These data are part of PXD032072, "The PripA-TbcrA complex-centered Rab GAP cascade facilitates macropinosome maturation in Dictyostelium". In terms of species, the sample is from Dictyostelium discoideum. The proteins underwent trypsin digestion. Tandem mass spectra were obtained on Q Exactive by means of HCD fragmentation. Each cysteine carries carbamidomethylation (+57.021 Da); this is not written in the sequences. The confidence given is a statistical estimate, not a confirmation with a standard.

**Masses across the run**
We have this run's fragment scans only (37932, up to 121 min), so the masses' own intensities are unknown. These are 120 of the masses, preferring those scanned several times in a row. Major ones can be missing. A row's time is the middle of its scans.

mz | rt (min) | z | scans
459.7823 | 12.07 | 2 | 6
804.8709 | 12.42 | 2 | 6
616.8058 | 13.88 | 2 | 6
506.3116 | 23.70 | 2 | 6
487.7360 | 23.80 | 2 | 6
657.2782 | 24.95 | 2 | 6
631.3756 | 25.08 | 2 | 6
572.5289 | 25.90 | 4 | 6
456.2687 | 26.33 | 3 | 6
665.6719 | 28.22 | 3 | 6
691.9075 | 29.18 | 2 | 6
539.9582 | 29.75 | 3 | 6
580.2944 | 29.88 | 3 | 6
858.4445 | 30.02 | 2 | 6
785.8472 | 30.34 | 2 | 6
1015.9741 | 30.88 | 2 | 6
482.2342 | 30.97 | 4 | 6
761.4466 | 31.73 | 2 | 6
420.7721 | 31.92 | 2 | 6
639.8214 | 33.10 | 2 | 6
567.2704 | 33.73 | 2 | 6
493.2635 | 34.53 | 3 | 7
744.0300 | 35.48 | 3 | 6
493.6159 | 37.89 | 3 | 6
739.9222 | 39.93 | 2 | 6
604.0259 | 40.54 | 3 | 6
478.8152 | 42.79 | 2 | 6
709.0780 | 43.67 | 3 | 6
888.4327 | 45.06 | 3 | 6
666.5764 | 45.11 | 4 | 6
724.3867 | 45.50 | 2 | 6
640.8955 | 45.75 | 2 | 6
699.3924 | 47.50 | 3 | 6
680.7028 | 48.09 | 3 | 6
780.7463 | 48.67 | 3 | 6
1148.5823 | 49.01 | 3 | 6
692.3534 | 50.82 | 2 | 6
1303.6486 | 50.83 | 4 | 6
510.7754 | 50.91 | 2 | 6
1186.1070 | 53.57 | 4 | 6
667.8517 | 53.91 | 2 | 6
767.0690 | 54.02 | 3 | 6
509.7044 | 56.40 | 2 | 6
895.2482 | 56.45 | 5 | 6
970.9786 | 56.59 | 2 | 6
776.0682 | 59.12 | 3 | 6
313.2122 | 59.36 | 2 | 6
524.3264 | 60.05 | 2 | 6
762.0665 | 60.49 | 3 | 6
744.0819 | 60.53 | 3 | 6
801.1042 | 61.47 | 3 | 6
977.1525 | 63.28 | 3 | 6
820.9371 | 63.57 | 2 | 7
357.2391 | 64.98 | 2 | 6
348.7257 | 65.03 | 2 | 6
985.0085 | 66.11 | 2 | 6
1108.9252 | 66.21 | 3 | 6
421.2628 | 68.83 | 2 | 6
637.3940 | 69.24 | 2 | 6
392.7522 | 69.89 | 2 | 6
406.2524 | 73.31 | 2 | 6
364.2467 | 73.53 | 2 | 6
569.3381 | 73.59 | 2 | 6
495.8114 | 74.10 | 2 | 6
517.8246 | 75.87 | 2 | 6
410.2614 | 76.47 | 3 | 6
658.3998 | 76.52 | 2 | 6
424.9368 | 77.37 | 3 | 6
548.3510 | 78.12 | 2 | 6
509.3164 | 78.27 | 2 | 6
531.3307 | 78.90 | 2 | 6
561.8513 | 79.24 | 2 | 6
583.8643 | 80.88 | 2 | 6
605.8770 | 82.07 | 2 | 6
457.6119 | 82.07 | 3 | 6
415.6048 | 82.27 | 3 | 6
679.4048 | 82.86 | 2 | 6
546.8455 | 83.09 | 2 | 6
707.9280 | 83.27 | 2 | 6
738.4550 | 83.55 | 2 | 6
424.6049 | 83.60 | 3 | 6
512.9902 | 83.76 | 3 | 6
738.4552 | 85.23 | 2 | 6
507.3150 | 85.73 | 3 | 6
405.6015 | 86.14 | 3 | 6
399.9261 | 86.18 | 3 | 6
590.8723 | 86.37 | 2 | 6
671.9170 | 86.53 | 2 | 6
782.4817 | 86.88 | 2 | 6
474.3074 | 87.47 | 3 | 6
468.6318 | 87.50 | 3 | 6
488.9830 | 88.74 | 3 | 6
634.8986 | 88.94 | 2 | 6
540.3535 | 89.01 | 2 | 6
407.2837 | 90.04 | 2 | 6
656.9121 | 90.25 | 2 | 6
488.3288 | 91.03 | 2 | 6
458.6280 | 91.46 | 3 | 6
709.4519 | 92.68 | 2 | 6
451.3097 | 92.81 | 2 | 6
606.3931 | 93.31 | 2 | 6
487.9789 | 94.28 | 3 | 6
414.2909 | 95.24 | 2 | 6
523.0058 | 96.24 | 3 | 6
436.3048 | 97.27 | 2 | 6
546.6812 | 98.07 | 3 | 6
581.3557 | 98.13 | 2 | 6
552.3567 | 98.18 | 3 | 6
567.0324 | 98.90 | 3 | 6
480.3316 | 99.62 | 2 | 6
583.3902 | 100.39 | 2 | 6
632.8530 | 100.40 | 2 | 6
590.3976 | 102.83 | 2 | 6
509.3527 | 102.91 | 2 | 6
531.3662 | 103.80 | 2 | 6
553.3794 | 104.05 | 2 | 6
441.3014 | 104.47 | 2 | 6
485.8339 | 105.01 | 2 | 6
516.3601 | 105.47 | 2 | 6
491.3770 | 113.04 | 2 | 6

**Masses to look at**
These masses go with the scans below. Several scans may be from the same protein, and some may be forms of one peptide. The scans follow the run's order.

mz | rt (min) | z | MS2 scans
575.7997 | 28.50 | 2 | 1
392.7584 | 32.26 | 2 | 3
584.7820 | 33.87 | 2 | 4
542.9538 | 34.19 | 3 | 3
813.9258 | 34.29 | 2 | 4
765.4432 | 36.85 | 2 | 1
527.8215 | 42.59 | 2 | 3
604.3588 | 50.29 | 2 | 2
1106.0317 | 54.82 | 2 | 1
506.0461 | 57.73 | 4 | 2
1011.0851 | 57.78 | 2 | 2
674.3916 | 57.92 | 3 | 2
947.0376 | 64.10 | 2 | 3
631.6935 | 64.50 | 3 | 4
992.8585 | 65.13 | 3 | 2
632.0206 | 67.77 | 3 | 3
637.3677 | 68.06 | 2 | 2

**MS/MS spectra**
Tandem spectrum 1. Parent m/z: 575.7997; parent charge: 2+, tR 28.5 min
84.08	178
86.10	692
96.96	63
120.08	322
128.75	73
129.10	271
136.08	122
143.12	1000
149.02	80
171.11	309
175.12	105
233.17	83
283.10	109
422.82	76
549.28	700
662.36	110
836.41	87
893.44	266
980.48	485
Assignment: GISGSSLPYNR
Est. probability: 99%
From: Small ribosomal subunit protein uS15 (rps13, Q54PH8)
Identified fragments: 175.12: y1, 549.28: y4, 662.36: y5, 893.44: y8, 980.48: y9, 171.11: b2, 143.12: a2, 86.10: immonium L/I, 136.08: immonium Y

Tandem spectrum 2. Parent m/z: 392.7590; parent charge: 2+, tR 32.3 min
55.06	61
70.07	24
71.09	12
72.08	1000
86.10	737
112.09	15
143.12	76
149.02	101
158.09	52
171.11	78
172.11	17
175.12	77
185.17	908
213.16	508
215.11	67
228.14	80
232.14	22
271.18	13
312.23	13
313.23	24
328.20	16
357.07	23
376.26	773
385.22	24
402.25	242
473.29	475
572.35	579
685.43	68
Assignment: VLVAGLGR
Est. probability: 99%
From: Small ribosomal subunit protein uS12 (rps23, Q55A19)
Identified fragments: 175.12: y1, 232.14: y2, 402.25: y4, 473.29: y5, 572.35: y6, 685.43: y7, 213.16: b2, 312.23: b3, 158.09: y1-NH3, 215.11: y2-NH3, 328.20: y3-NH3, 385.22: y4-NH3, 185.17: a2, 143.12: int. VA-CO, 171.11: int. VA, 228.14: int. VAG, 72.08: immonium V, 86.10: immonium L/I, 112.09: immonium R-NH3

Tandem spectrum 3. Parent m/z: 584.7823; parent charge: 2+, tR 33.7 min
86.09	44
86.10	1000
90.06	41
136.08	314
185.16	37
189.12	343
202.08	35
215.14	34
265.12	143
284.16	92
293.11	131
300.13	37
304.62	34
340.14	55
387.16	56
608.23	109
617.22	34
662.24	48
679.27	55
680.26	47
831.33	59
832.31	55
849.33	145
Assignment: YESNNASTLVA
Est. probability: 99%
From: Small ribosomal subunit protein uS15 (rps13, Q54PH8)
Identified fragments: 90.06: y1, 189.12: y2, 293.11: b2, 608.23: b5, 679.27: b6, 662.24: b6-NH3, 849.33: b8-H2O, 265.12: a2, 202.08: int. SN, 215.14: int. TL, 300.13: int. NNA, 387.16: int. SNNA, 86.10: immonium L/I, 136.08: immonium Y

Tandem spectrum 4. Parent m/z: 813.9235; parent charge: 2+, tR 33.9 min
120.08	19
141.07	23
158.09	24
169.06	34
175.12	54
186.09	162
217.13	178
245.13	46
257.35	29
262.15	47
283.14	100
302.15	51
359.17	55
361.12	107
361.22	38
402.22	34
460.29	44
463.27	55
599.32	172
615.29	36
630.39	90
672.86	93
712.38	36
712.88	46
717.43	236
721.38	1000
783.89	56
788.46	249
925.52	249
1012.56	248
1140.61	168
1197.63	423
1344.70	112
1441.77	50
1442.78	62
Assignment: ANPFGGASHASGIVVSR
Est. probability: 90%
From: Small ribosomal subunit protein uS12 (rps23, Q55A19)
Identified fragments: 175.12: y1, 262.15: y2, 361.22: y3, 460.29: y4, 630.39: y6, 717.43: y7, 788.46: y8, 925.52: y9, 463.27: y9 2+, 1012.56: y10, 1140.61: y12, 1197.63: y13, 599.32: y13 2+, 1344.70: y14, 672.86: y14 2+, 1441.77: y15, 721.38: y15 2+, 186.09: b2, 283.14: b3, 615.29: b7, 245.13: y2-NH3, 712.38: y15-H2O 2+, 712.88: y15-NH3 2+, 169.06: b2-NH3, 158.09: a2, 302.15: int. PFG, 359.17: int. NPF, 120.08: immonium F, 1442.78: y15 isotope

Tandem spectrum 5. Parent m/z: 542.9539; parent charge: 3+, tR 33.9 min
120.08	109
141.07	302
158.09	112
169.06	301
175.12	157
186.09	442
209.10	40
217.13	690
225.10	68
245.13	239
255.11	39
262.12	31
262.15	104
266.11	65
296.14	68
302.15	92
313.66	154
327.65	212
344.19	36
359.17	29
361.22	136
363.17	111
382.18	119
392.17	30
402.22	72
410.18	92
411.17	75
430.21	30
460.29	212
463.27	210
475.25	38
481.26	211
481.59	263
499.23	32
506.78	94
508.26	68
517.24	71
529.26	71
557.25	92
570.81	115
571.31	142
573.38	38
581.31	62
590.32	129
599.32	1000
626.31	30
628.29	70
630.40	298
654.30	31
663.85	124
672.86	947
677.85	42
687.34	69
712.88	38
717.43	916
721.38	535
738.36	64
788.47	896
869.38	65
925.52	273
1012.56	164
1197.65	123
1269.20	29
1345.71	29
The same neutral mass as scan 4, in a different charge state and at about the same time. Shared peaks include that scan's y8, y9, y9 2+, y10, y13, y13 2+, y14 2+ and y15 2+.
Assignment: ANPFGGASHASGIVVSR
Est. probability: 99%
From: Small ribosomal subunit protein uS12 (rps23, Q55A19)
Identified fragments: 175.12: y1, 262.15: y2, 361.22: y3, 460.29: y4, 573.38: y5, 630.40: y6, 717.43: y7, 788.47: y8, 925.52: y9, 463.27: y9 2+, 1012.56: y10, 506.78: y10 2+, 570.81: y12 2+, 1197.65: y13, 599.32: y13 2+, 672.86: y14 2+, 721.38: y15 2+, 481.26: y15 3+, 186.09: b2, 430.21: b4, 499.23: b11 2+, 245.13: y2-NH3, 344.19: y3-NH3, 590.32: y13-H2O 2+, 663.85: y14-H2O 2+, 712.88: y15-NH3 2+, 169.06: b2-NH3, 266.11: b3-NH3, 158.09: a2, 402.22: a4, 209.10: int. HA, 225.10: int. SH, 262.12: int. FGG, 296.14: int. ASH, 302.15: int. PFG, 517.24: int. PFGGAS, 120.08: immonium F, 481.59: y15 3+ isotope, 571.31: y12 2+ isotope

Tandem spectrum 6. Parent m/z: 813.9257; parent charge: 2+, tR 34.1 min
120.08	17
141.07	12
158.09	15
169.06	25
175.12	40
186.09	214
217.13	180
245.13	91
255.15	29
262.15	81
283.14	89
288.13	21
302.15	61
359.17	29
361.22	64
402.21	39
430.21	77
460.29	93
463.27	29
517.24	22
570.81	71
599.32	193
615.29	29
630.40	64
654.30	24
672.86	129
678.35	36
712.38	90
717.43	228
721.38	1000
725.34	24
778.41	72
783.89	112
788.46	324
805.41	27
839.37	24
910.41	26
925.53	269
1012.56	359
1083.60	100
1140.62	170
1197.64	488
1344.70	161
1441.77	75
Same neutral mass as scan 5, in a different charge state and at about the same time. Recurring here: that scan's y9, y9 2+, y10, y12 2+, y13, y13 2+, y14 2+ and y15 2+.
Assignment: ANPFGGASHASGIVVSR
Est. probability: 99%
From: Small ribosomal subunit protein uS12 (rps23, Q55A19)
Identified fragments: 175.12: y1, 262.15: y2, 361.22: y3, 460.29: y4, 630.40: y6, 717.43: y7, 788.46: y8, 925.53: y9, 463.27: y9 2+, 1012.56: y10, 1083.60: y11, 1140.62: y12, 570.81: y12 2+, 1197.64: y13, 599.32: y13 2+, 1344.70: y14, 672.86: y14 2+, 1441.77: y15, 721.38: y15 2+, 778.41: y16 2+, 186.09: b2, 283.14: b3, 430.21: b4, 615.29: b7, 245.13: y2-NH3, 712.38: y15-H2O 2+, 169.06: b2-NH3, 158.09: a2, 255.15: a3, 402.21: a4, 805.41: prec-NH3 2+, 302.15: int. PFG, 359.17: int. NPF, 517.24: int. PFGGAS, 120.08: immonium F

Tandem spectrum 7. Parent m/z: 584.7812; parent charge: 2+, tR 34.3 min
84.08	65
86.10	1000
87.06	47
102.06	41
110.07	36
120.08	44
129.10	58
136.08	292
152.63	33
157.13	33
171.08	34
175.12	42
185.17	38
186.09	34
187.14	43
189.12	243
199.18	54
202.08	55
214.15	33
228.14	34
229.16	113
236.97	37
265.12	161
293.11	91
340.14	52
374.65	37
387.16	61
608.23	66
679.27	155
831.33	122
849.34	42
Same precursor as scan 3. The peaks in common include scan 3's b2, b5, b6 and y2.
Assignment: YESNNASTLVA
Est. probability: 90%
From: Small ribosomal subunit protein uS15 (rps13, Q54PH8)
Identified fragments: 189.12: y2, 293.11: b2, 608.23: b5, 679.27: b6, 849.34: b8-H2O, 265.12: a2, 186.09: int. NA, 202.08: int. SN, 387.16: int. SNNA, 86.10: immonium L/I, 87.06: immonium N, 102.06: immonium E, 136.08: immonium Y

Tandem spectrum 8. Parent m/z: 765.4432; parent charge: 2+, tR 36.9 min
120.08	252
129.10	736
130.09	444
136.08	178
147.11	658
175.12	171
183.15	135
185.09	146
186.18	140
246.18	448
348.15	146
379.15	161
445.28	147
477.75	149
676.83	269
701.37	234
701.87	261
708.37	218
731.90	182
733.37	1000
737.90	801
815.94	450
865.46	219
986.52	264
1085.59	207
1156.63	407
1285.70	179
Assignment: IGSSLRDSLGVAQVK
Est. probability: 90%
From: Small ribosomal subunit protein uS15 (rps13, Q54PH8)
Identified fragments: 147.11: y1, 246.18: y2, 445.28: y4, 986.52: b10, 1085.59: b11, 1156.63: b12, 129.10: y1-H2O, 130.09: y1-NH3

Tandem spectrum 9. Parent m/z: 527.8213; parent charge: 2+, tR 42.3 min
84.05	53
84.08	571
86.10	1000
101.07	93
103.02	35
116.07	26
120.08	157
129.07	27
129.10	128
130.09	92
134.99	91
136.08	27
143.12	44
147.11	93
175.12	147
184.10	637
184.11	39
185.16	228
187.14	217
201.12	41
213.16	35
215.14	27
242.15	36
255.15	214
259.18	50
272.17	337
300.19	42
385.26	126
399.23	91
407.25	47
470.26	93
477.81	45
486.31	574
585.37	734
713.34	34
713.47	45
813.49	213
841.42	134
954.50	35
Assignment: LDLQLSLPR
Est. probability: 50%
Runners-up: anything else (prob. 50%)
From: Intermembrane lipid transfer protein vps13D (vps13D, Q54LN2), if the peptide is right
Identified fragments: 175.12: y1, 272.17: y2, 385.26: y3, 585.37: y5, 470.26: b4, 255.15: y2-NH3, 201.12: a2, 242.15: int. LQ, 84.05: immonium Q-NH3, 86.10: immonium L/I, 101.07: immonium Q

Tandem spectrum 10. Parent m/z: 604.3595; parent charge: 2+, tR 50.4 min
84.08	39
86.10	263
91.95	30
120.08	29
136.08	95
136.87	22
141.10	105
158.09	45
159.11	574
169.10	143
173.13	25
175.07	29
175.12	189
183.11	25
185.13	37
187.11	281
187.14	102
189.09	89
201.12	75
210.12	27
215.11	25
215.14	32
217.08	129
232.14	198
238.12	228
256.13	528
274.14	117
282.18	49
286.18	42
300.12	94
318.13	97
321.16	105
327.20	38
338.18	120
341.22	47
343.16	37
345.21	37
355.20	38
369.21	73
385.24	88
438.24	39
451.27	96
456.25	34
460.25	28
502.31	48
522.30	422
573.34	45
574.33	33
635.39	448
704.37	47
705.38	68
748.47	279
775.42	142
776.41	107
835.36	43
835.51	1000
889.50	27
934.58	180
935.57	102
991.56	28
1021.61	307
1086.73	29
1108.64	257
Assignment: VSSVSLIAIYR
Est. probability: 99%
From: Small ribosomal subunit protein uS12 (rps23, Q55A19)
Identified fragments: 175.12: y1, 338.18: y2, 451.27: y3, 522.30: y4, 635.39: y5, 748.47: y6, 835.51: y7, 934.58: y8, 1021.61: y9, 1108.64: y10, 187.11: b2, 274.14: b3, 158.09: y1-NH3, 321.16: y2-NH3, 502.31: y9-H2O 2+, 169.10: b2-H2O, 256.13: b3-H2O, 355.20: b4-H2O, 159.11: a2, 173.13: int. SL-CO, 175.07: int. SS, 185.13: int. IA, 201.12: int. SL, 385.24: int. SLIA, 86.10: immonium L/I, 136.08: immonium Y

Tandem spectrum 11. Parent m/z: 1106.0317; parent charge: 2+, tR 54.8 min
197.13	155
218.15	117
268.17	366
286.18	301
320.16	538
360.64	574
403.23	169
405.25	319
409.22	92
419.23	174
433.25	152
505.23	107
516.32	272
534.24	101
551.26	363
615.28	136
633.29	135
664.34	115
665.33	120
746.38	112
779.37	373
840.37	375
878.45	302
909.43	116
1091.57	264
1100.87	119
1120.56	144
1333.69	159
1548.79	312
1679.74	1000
Assignment: ITAFVPNDGCLNYIQENDK
Est. probability: 90%
From: Small ribosomal subunit protein uS12 (rps23, Q55A19)
Identified fragments: 505.23: y4, 633.29: y5, 746.38: y6, 909.43: y7, 1679.74: y14, 840.37: y14 2+, 286.18: b3, 433.25: b4, 615.28: y5-H2O, 197.13: b2-H2O, 268.17: b3-H2O, 405.25: a4, 320.16: int. TAF, 419.23: int. TAFV

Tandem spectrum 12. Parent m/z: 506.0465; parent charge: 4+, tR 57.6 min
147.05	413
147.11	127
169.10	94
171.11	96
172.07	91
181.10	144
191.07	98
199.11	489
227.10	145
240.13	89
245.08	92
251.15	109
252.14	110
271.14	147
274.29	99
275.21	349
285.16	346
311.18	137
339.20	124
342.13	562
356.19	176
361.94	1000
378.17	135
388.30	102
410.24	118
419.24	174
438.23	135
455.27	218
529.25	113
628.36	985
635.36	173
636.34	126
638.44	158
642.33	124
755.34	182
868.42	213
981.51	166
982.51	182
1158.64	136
Assignment: VNGLAPTIPEDLYHLIKK
Est. probability: 90%
From: Small ribosomal subunit protein uS15 (rps13, Q54PH8)
Identified fragments: 147.11: y1, 275.21: y2, 388.30: y3, 638.44: y5, 1158.64: y9, 628.36: y10 2+, 419.24: y10 3+, 271.14: b3, 455.27: b5, 438.23: b5-NH3, 635.36: b7-H2O, 636.34: b7-NH3, 285.16: int. NGL, 339.20: int. GLAP, 342.13: int. PED, 356.19: int. NGLA, 755.34: int. PEDLYH

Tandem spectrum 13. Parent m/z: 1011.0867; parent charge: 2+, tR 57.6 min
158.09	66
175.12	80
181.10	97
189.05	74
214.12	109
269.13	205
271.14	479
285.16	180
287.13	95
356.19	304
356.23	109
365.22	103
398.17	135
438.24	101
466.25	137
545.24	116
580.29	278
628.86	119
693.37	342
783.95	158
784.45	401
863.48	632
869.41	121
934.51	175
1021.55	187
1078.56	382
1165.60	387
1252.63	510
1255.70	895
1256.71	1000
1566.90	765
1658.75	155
Assignment: VNGLAPTIPEDLYHLIKK
Est. probability: 90%
From: Small ribosomal subunit protein uS15 (rps13, Q54PH8)
Identified fragments: 1255.70: y10, 1566.90: y13, 783.95: y13 2+, 214.12: b2, 271.14: b3, 863.48: b9, 438.24: b5-NH3, 285.16: int. NGL, 356.19: int. NGLA, 1256.71: y10 isotope

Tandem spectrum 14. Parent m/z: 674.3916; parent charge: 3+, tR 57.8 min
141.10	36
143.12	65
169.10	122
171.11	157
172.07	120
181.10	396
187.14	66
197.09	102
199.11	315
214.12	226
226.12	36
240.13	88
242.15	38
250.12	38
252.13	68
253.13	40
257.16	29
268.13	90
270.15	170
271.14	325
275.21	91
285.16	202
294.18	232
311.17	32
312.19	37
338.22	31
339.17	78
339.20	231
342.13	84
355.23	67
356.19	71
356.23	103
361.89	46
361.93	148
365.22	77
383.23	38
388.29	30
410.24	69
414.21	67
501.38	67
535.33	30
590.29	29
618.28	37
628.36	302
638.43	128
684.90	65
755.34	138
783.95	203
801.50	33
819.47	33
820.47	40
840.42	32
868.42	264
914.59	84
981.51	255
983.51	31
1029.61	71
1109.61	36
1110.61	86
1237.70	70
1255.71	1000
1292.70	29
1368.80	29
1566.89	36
Same neutral mass as scan 12, in a different charge state and at about the same time. The peaks in common include scan 12's b3, y2, y3, y5 and y10 2+.
Assignment: VNGLAPTIPEDLYHLIKK
Est. probability: 99%
From: Small ribosomal subunit protein uS15 (rps13, Q54PH8)
Identified fragments: 275.21: y2, 388.29: y3, 501.38: y4, 638.43: y5, 801.50: y6, 914.59: y7, 1029.61: y8, 1255.71: y10, 628.36: y10 2+, 1368.80: y11, 684.90: y11 2+, 1566.89: y13, 783.95: y13 2+, 819.47: y14 2+, 214.12: b2, 271.14: b3, 1237.70: y10-H2O, 197.09: b2-NH3, 253.13: b3-H2O, 242.15: int. GLA, 252.13: int. APT-H2O, 270.15: int. APT, 285.16: int. NGL, 294.18: int. PTI-H2O, 312.19: int. PTI, 339.20: int. GLAP, 342.13: int. PED, 356.19: int. NGLA, 383.23: int. LAPT, 414.21: int. LYH, 618.28: int. PEDLY, 755.34: int. PEDLYH

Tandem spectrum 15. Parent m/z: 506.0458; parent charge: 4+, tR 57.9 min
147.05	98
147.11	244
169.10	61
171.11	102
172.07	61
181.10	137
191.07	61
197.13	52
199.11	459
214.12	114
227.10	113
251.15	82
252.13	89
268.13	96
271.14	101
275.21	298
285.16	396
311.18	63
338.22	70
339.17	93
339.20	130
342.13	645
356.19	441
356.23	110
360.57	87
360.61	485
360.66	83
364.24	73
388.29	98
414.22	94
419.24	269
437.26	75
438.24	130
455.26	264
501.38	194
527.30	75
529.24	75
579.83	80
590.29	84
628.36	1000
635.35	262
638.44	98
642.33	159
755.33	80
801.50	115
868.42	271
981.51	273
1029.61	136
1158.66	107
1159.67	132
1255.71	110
The same neutral mass as scan 14, at another charge and at about the same time. The peaks in common include that scan's y2, y3, y4, y5, y6, y8, y10 and y10 2+.
Assignment: VNGLAPTIPEDLYHLIKK
Est. probability: 99%
From: Small ribosomal subunit protein uS15 (rps13, Q54PH8)
Identified fragments: 147.11: y1, 275.21: y2, 388.29: y3, 501.38: y4, 638.44: y5, 801.50: y6, 1029.61: y8, 1158.66: y9, 579.83: y9 2+, 1255.71: y10, 628.36: y10 2+, 419.24: y10 3+, 214.12: b2, 271.14: b3, 455.26: b5, 437.26: b5-H2O, 438.24: b5-NH3, 635.35: b7-H2O, 169.10: int. AP, 171.11: int. GL, 172.07: int. NG, 181.10: int. PT-H2O, 199.11: int. PT, 227.10: int. PE, 251.15: int. HL, 285.16: int. NGL, 339.20: int. GLAP, 342.13: int. PED, 356.19: int. NGLA, 364.24: int. HLI, 414.22: int. LYH, 529.24: int. DLYH

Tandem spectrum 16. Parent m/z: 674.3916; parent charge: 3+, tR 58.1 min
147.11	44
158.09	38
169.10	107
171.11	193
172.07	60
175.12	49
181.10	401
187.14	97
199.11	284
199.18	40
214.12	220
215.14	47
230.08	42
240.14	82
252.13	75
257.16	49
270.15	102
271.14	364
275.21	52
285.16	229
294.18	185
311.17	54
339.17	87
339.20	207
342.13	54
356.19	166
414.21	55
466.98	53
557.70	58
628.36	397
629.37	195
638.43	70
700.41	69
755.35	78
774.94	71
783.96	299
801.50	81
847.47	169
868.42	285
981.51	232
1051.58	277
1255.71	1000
Same precursor as scan 14 and at about the same time. The peaks in common include scan 14's b2, b3, y2, y5, y6, y10, y10 2+ and y13 2+.
Assignment: VNGLAPTIPEDLYHLIKK
Est. probability: 90%
From: Small ribosomal subunit protein uS15 (rps13, Q54PH8)
Identified fragments: 147.11: y1, 275.21: y2, 638.43: y5, 801.50: y6, 1255.71: y10, 628.36: y10 2+, 783.96: y13 2+, 214.12: b2, 271.14: b3, 774.94: y13-H2O 2+, 252.13: int. APT-H2O, 270.15: int. APT, 285.16: int. NGL, 339.20: int. GLAP, 342.13: int. PED, 356.19: int. NGLA, 414.21: int. LYH

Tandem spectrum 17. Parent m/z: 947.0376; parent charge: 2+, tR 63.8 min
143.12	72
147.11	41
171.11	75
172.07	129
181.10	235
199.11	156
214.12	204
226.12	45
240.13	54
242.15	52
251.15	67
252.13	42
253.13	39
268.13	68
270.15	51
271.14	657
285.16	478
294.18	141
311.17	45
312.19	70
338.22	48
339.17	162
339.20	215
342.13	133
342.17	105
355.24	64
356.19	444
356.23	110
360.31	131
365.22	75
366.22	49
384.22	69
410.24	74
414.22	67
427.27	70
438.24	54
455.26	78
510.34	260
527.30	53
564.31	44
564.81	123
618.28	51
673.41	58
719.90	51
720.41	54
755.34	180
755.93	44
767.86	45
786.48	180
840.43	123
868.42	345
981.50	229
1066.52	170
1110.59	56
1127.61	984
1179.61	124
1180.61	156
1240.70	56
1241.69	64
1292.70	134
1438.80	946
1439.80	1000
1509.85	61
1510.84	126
Relative to scan 14, the neutral mass is about 128.09 Da lighter. The peaks in common include scan 14's b2 and b3. Moved by the same mass: that scan's y2 to 147.11 (y1 here), y5 to 510.34 (y4 here), y6 to 673.41 (y5 here), y7 to 786.48 (y6 here), y10 to 1127.61 (y9 here).
Assignment: VNGLAPTIPEDLYHLIK
Est. probability: 99%
From: Small ribosomal subunit protein uS15 (rps13, Q54PH8)
Identified fragments: 147.11: y1, 510.34: y4, 673.41: y5, 786.48: y6, 1127.61: y9, 564.31: y9 2+, 1240.70: y10, 1438.80: y12, 719.90: y12 2+, 1509.85: y13, 214.12: b2, 271.14: b3, 384.22: b4, 455.26: b5, 1110.59: y9-NH3, 253.13: b3-H2O, 366.22: b4-H2O, 438.24: b5-NH3, 356.23: a4, 427.27: a5, 242.15: int. GLA, 252.13: int. APT-H2O, 270.15: int. APT, 285.16: int. NGL, 294.18: int. PTI-H2O, 312.19: int. PTI, 339.20: int. GLAP, 342.13: int. PED, 356.19: int. NGLA, 414.22: int. LYH, 527.30: int. LYHL, 755.34: int. PEDLYH, 720.41: y12 2+ isotope, 1439.80: y12 isotope

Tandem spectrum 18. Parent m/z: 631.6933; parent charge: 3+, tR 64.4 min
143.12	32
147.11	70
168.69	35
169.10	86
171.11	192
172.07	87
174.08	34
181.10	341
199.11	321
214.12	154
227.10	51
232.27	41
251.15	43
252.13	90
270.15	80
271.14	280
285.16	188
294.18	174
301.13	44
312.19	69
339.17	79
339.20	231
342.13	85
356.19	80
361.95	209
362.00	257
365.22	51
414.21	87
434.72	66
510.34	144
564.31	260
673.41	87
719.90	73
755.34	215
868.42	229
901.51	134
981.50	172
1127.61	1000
Same neutral mass as scan 17, at another charge. The peaks in common include scan 17's b2, b3, y1, y4, y5, y9, y9 2+ and y12 2+.
Assignment: VNGLAPTIPEDLYHLIK
Est. probability: 99%
From: Small ribosomal subunit protein uS15 (rps13, Q54PH8)
Identified fragments: 147.11: y1, 510.34: y4, 673.41: y5, 901.51: y7, 1127.61: y9, 564.31: y9 2+, 719.90: y12 2+, 214.12: b2, 271.14: b3, 252.13: int. APT-H2O, 270.15: int. APT, 285.16: int. NGL, 294.18: int. PTI-H2O, 312.19: int. PTI, 339.20: int. GLAP, 342.13: int. PED, 356.19: int. NGLA, 414.21: int. LYH, 755.34: int. PEDLYH

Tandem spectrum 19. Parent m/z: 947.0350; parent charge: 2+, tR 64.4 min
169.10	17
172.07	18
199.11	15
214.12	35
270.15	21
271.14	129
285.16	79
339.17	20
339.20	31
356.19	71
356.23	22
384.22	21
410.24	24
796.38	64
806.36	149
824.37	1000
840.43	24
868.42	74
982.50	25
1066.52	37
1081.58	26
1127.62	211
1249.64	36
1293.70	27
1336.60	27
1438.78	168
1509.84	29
Same neutral mass as scan 18, in a different charge state and at about the same time. Shared peaks include that scan's b2, b3 and y9.
Assignment: VNGLAPTIPEDLYHLIK
Est. probability: 90%
From: Small ribosomal subunit protein uS15 (rps13, Q54PH8)
Identified fragments: 1127.62: y9, 1438.78: y12, 1509.84: y13, 214.12: b2, 271.14: b3, 384.22: b4, 356.23: a4, 270.15: int. APT, 285.16: int. NGL, 339.20: int. GLAP, 356.19: int. NGLA

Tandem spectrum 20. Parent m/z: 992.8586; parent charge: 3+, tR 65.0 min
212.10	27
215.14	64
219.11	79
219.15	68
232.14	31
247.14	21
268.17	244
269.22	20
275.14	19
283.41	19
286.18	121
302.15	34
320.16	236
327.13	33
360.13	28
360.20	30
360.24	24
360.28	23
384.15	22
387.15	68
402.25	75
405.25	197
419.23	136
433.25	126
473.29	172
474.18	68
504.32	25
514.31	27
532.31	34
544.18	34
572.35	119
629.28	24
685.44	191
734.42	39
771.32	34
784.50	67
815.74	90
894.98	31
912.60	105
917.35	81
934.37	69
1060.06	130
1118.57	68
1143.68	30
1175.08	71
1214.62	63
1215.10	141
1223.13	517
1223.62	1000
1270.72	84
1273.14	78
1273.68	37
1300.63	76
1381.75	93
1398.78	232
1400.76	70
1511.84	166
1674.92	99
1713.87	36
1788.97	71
Compared with scan 11, this peptide measures about 765.51 Da heavier. Recurring here: scan 11's b3 and b4. Moved by the same mass, divided by the ion's charge: scan 11's y4 to 1270.72 (y12 here), y5 to 1398.78 (y13 here), y7 to 1674.92 (y15 here), y14 2+ to 1223.13 (y22 2+ here).
Assignment: ITAFVPNDGCLNYIQENDKVLVAGLGR
Est. probability: 99%
From: Small ribosomal subunit protein uS12 (rps23, Q55A19)
Identified fragments: 232.14: y2, 402.25: y4, 473.29: y5, 572.35: y6, 685.44: y7, 784.50: y8, 912.60: y9, 1270.72: y12, 1398.78: y13, 1511.84: y14, 1674.92: y15, 1788.97: y16, 894.98: y16 2+, 1060.06: y19 2+, 1223.13: y22 2+, 215.14: b2, 286.18: b3, 433.25: b4, 532.31: b5, 1381.75: y13-NH3, 1214.62: y22-NH3 2+, 268.17: b3-H2O, 514.31: b5-H2O, 405.25: a4, 504.32: a5, 212.10: int. PN, 219.11: int. AF, 219.15: int. FV-CO, 247.14: int. FV, 302.15: int. TAF-H2O, 320.16: int. TAF, 327.13: int. PND, 384.15: int. PNDG, 419.23: int. TAFV, 544.18: int. PNDGC, 1223.62: y22 2+ isotope

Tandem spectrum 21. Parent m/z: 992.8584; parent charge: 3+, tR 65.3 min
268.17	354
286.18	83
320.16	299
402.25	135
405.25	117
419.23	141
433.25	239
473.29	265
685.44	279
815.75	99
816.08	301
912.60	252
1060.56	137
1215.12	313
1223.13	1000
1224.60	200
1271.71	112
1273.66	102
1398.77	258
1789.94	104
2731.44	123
The same precursor as scan 20 and at about the same time. Shared peaks include scan 20's b3, b4, y4, y5, y7, y9, y13 and y22 2+.
Assignment: ITAFVPNDGCLNYIQENDKVLVAGLGR
Est. probability: 90%
From: Small ribosomal subunit protein uS12 (rps23, Q55A19)
Identified fragments: 402.25: y4, 473.29: y5, 685.44: y7, 912.60: y9, 1398.77: y13, 1223.13: y22 2+, 286.18: b3, 433.25: b4, 268.17: b3-H2O, 405.25: a4, 320.16: int. TAF, 419.23: int. TAFV

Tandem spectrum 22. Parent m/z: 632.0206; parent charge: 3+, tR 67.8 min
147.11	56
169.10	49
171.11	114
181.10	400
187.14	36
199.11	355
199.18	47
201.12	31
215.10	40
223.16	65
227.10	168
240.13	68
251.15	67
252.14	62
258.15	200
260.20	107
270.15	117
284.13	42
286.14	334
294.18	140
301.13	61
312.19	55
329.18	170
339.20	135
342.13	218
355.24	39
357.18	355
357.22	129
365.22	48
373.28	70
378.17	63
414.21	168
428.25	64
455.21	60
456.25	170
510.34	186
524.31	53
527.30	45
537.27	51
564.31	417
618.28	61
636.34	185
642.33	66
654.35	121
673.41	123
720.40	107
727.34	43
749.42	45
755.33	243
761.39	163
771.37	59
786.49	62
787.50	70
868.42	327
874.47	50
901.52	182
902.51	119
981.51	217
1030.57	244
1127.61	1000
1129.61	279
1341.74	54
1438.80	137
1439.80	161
Compared with scan 17, the neutral mass is about 0.98 Da heavier. The peaks in common include scan 17's y1, y4, y5, y6, y9, y9 2+ and y12. Moved by the same mass: scan 17's b2 to 215.10, b5 to 456.25.
Assignment: VN(deam)GLAPTIPEDLYHLIK
Est. probability: 98%
From: Small ribosomal subunit protein uS15 (rps13, Q54PH8)
Identified fragments: 147.11: y1, 260.20: y2, 373.28: y3, 187.14: y3 2+, 510.34: y4, 673.41: y5, 786.49: y6, 901.52: y7, 1030.57: y8, 1127.61: y9, 564.31: y9 2+, 1341.74: y11, 1438.80: y12, 215.10: b2, 456.25: b5, 654.35: b7, 761.39: b14 2+, 874.47: b16 2+, 636.34: b7-H2O, 749.42: b8-H2O, 428.25: a5, 252.14: int. APT-H2O, 270.15: int. APT, 286.14: int. N(deam)GL, 294.18: int. PTI-H2O, 312.19: int. PTI, 339.20: int. GLAP, 342.13: int. PED, 357.18: int. N(deam)GLA, 414.21: int. LYH, 455.21: int. IPED, 527.30: int. LYHL, 618.28: int. PEDLY, 755.33: int. PEDLYH, 1439.80: y12 isotope

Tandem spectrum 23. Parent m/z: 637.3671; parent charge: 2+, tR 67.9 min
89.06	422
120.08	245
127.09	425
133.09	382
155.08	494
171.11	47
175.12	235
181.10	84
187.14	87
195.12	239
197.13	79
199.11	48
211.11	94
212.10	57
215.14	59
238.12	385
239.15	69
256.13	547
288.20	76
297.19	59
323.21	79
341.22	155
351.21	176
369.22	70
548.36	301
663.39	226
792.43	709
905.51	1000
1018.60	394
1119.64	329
Assignment: none found

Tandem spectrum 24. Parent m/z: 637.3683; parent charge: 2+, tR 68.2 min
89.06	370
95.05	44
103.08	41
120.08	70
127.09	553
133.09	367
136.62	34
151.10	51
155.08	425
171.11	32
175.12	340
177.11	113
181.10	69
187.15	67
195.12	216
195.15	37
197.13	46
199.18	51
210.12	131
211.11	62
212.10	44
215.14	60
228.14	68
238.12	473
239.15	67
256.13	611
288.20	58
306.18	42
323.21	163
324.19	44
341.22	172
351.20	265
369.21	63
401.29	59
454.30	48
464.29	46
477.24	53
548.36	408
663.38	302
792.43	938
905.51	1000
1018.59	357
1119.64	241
Assignment: none found

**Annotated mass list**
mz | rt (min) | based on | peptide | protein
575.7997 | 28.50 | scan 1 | GISGSSLPYNR | rps13
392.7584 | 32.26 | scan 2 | VLVAGLGR | rps23
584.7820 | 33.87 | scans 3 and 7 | YESNNASTLVA | rps13
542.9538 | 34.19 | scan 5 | ANPFGGASHASGIVVSR | rps23
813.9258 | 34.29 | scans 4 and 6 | ANPFGGASHASGIVVSR | rps23
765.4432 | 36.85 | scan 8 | IGSSLRDSLGVAQVK | rps13
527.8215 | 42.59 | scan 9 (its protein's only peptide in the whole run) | LDLQLSLPR (only a guess) | vps13D, if the peptide is right (rests on one peptide)
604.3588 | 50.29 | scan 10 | VSSVSLIAIYR | rps23
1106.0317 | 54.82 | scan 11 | ITAFVPNDGCLNYIQENDK | rps23
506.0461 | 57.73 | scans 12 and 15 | VNGLAPTIPEDLYHLIKK | rps13
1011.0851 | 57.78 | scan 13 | VNGLAPTIPEDLYHLIKK | rps13
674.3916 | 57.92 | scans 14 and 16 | VNGLAPTIPEDLYHLIKK | rps13
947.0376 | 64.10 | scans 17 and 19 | VNGLAPTIPEDLYHLIK | rps13
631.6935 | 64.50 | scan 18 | VNGLAPTIPEDLYHLIK | rps13
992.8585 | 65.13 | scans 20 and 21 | ITAFVPNDGCLNYIQENDKVLVAGLGR | rps23
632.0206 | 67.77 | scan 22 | VN(deam)GLAPTIPEDLYHLIK | rps13
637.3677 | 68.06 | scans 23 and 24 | unassigned | -

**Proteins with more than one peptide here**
- Scans 1, 3, 7, 8, 12, 13, 14, 15, 16, 17, 18, 19 and 22: 5 peptides of Small ribosomal subunit protein uS15 (rps13, Q54PH8). These scans cover residues 10-20, 50-64, 77-94 and 141-151 of its 151 residues.
- Scans 2, 4, 5, 6, 10, 11, 20 and 21: 5 peptides of Small ribosomal subunit protein uS12 (rps23, Q55A19). These scans cover residues 38-54, 81-107 and 125-135 of its 143 residues.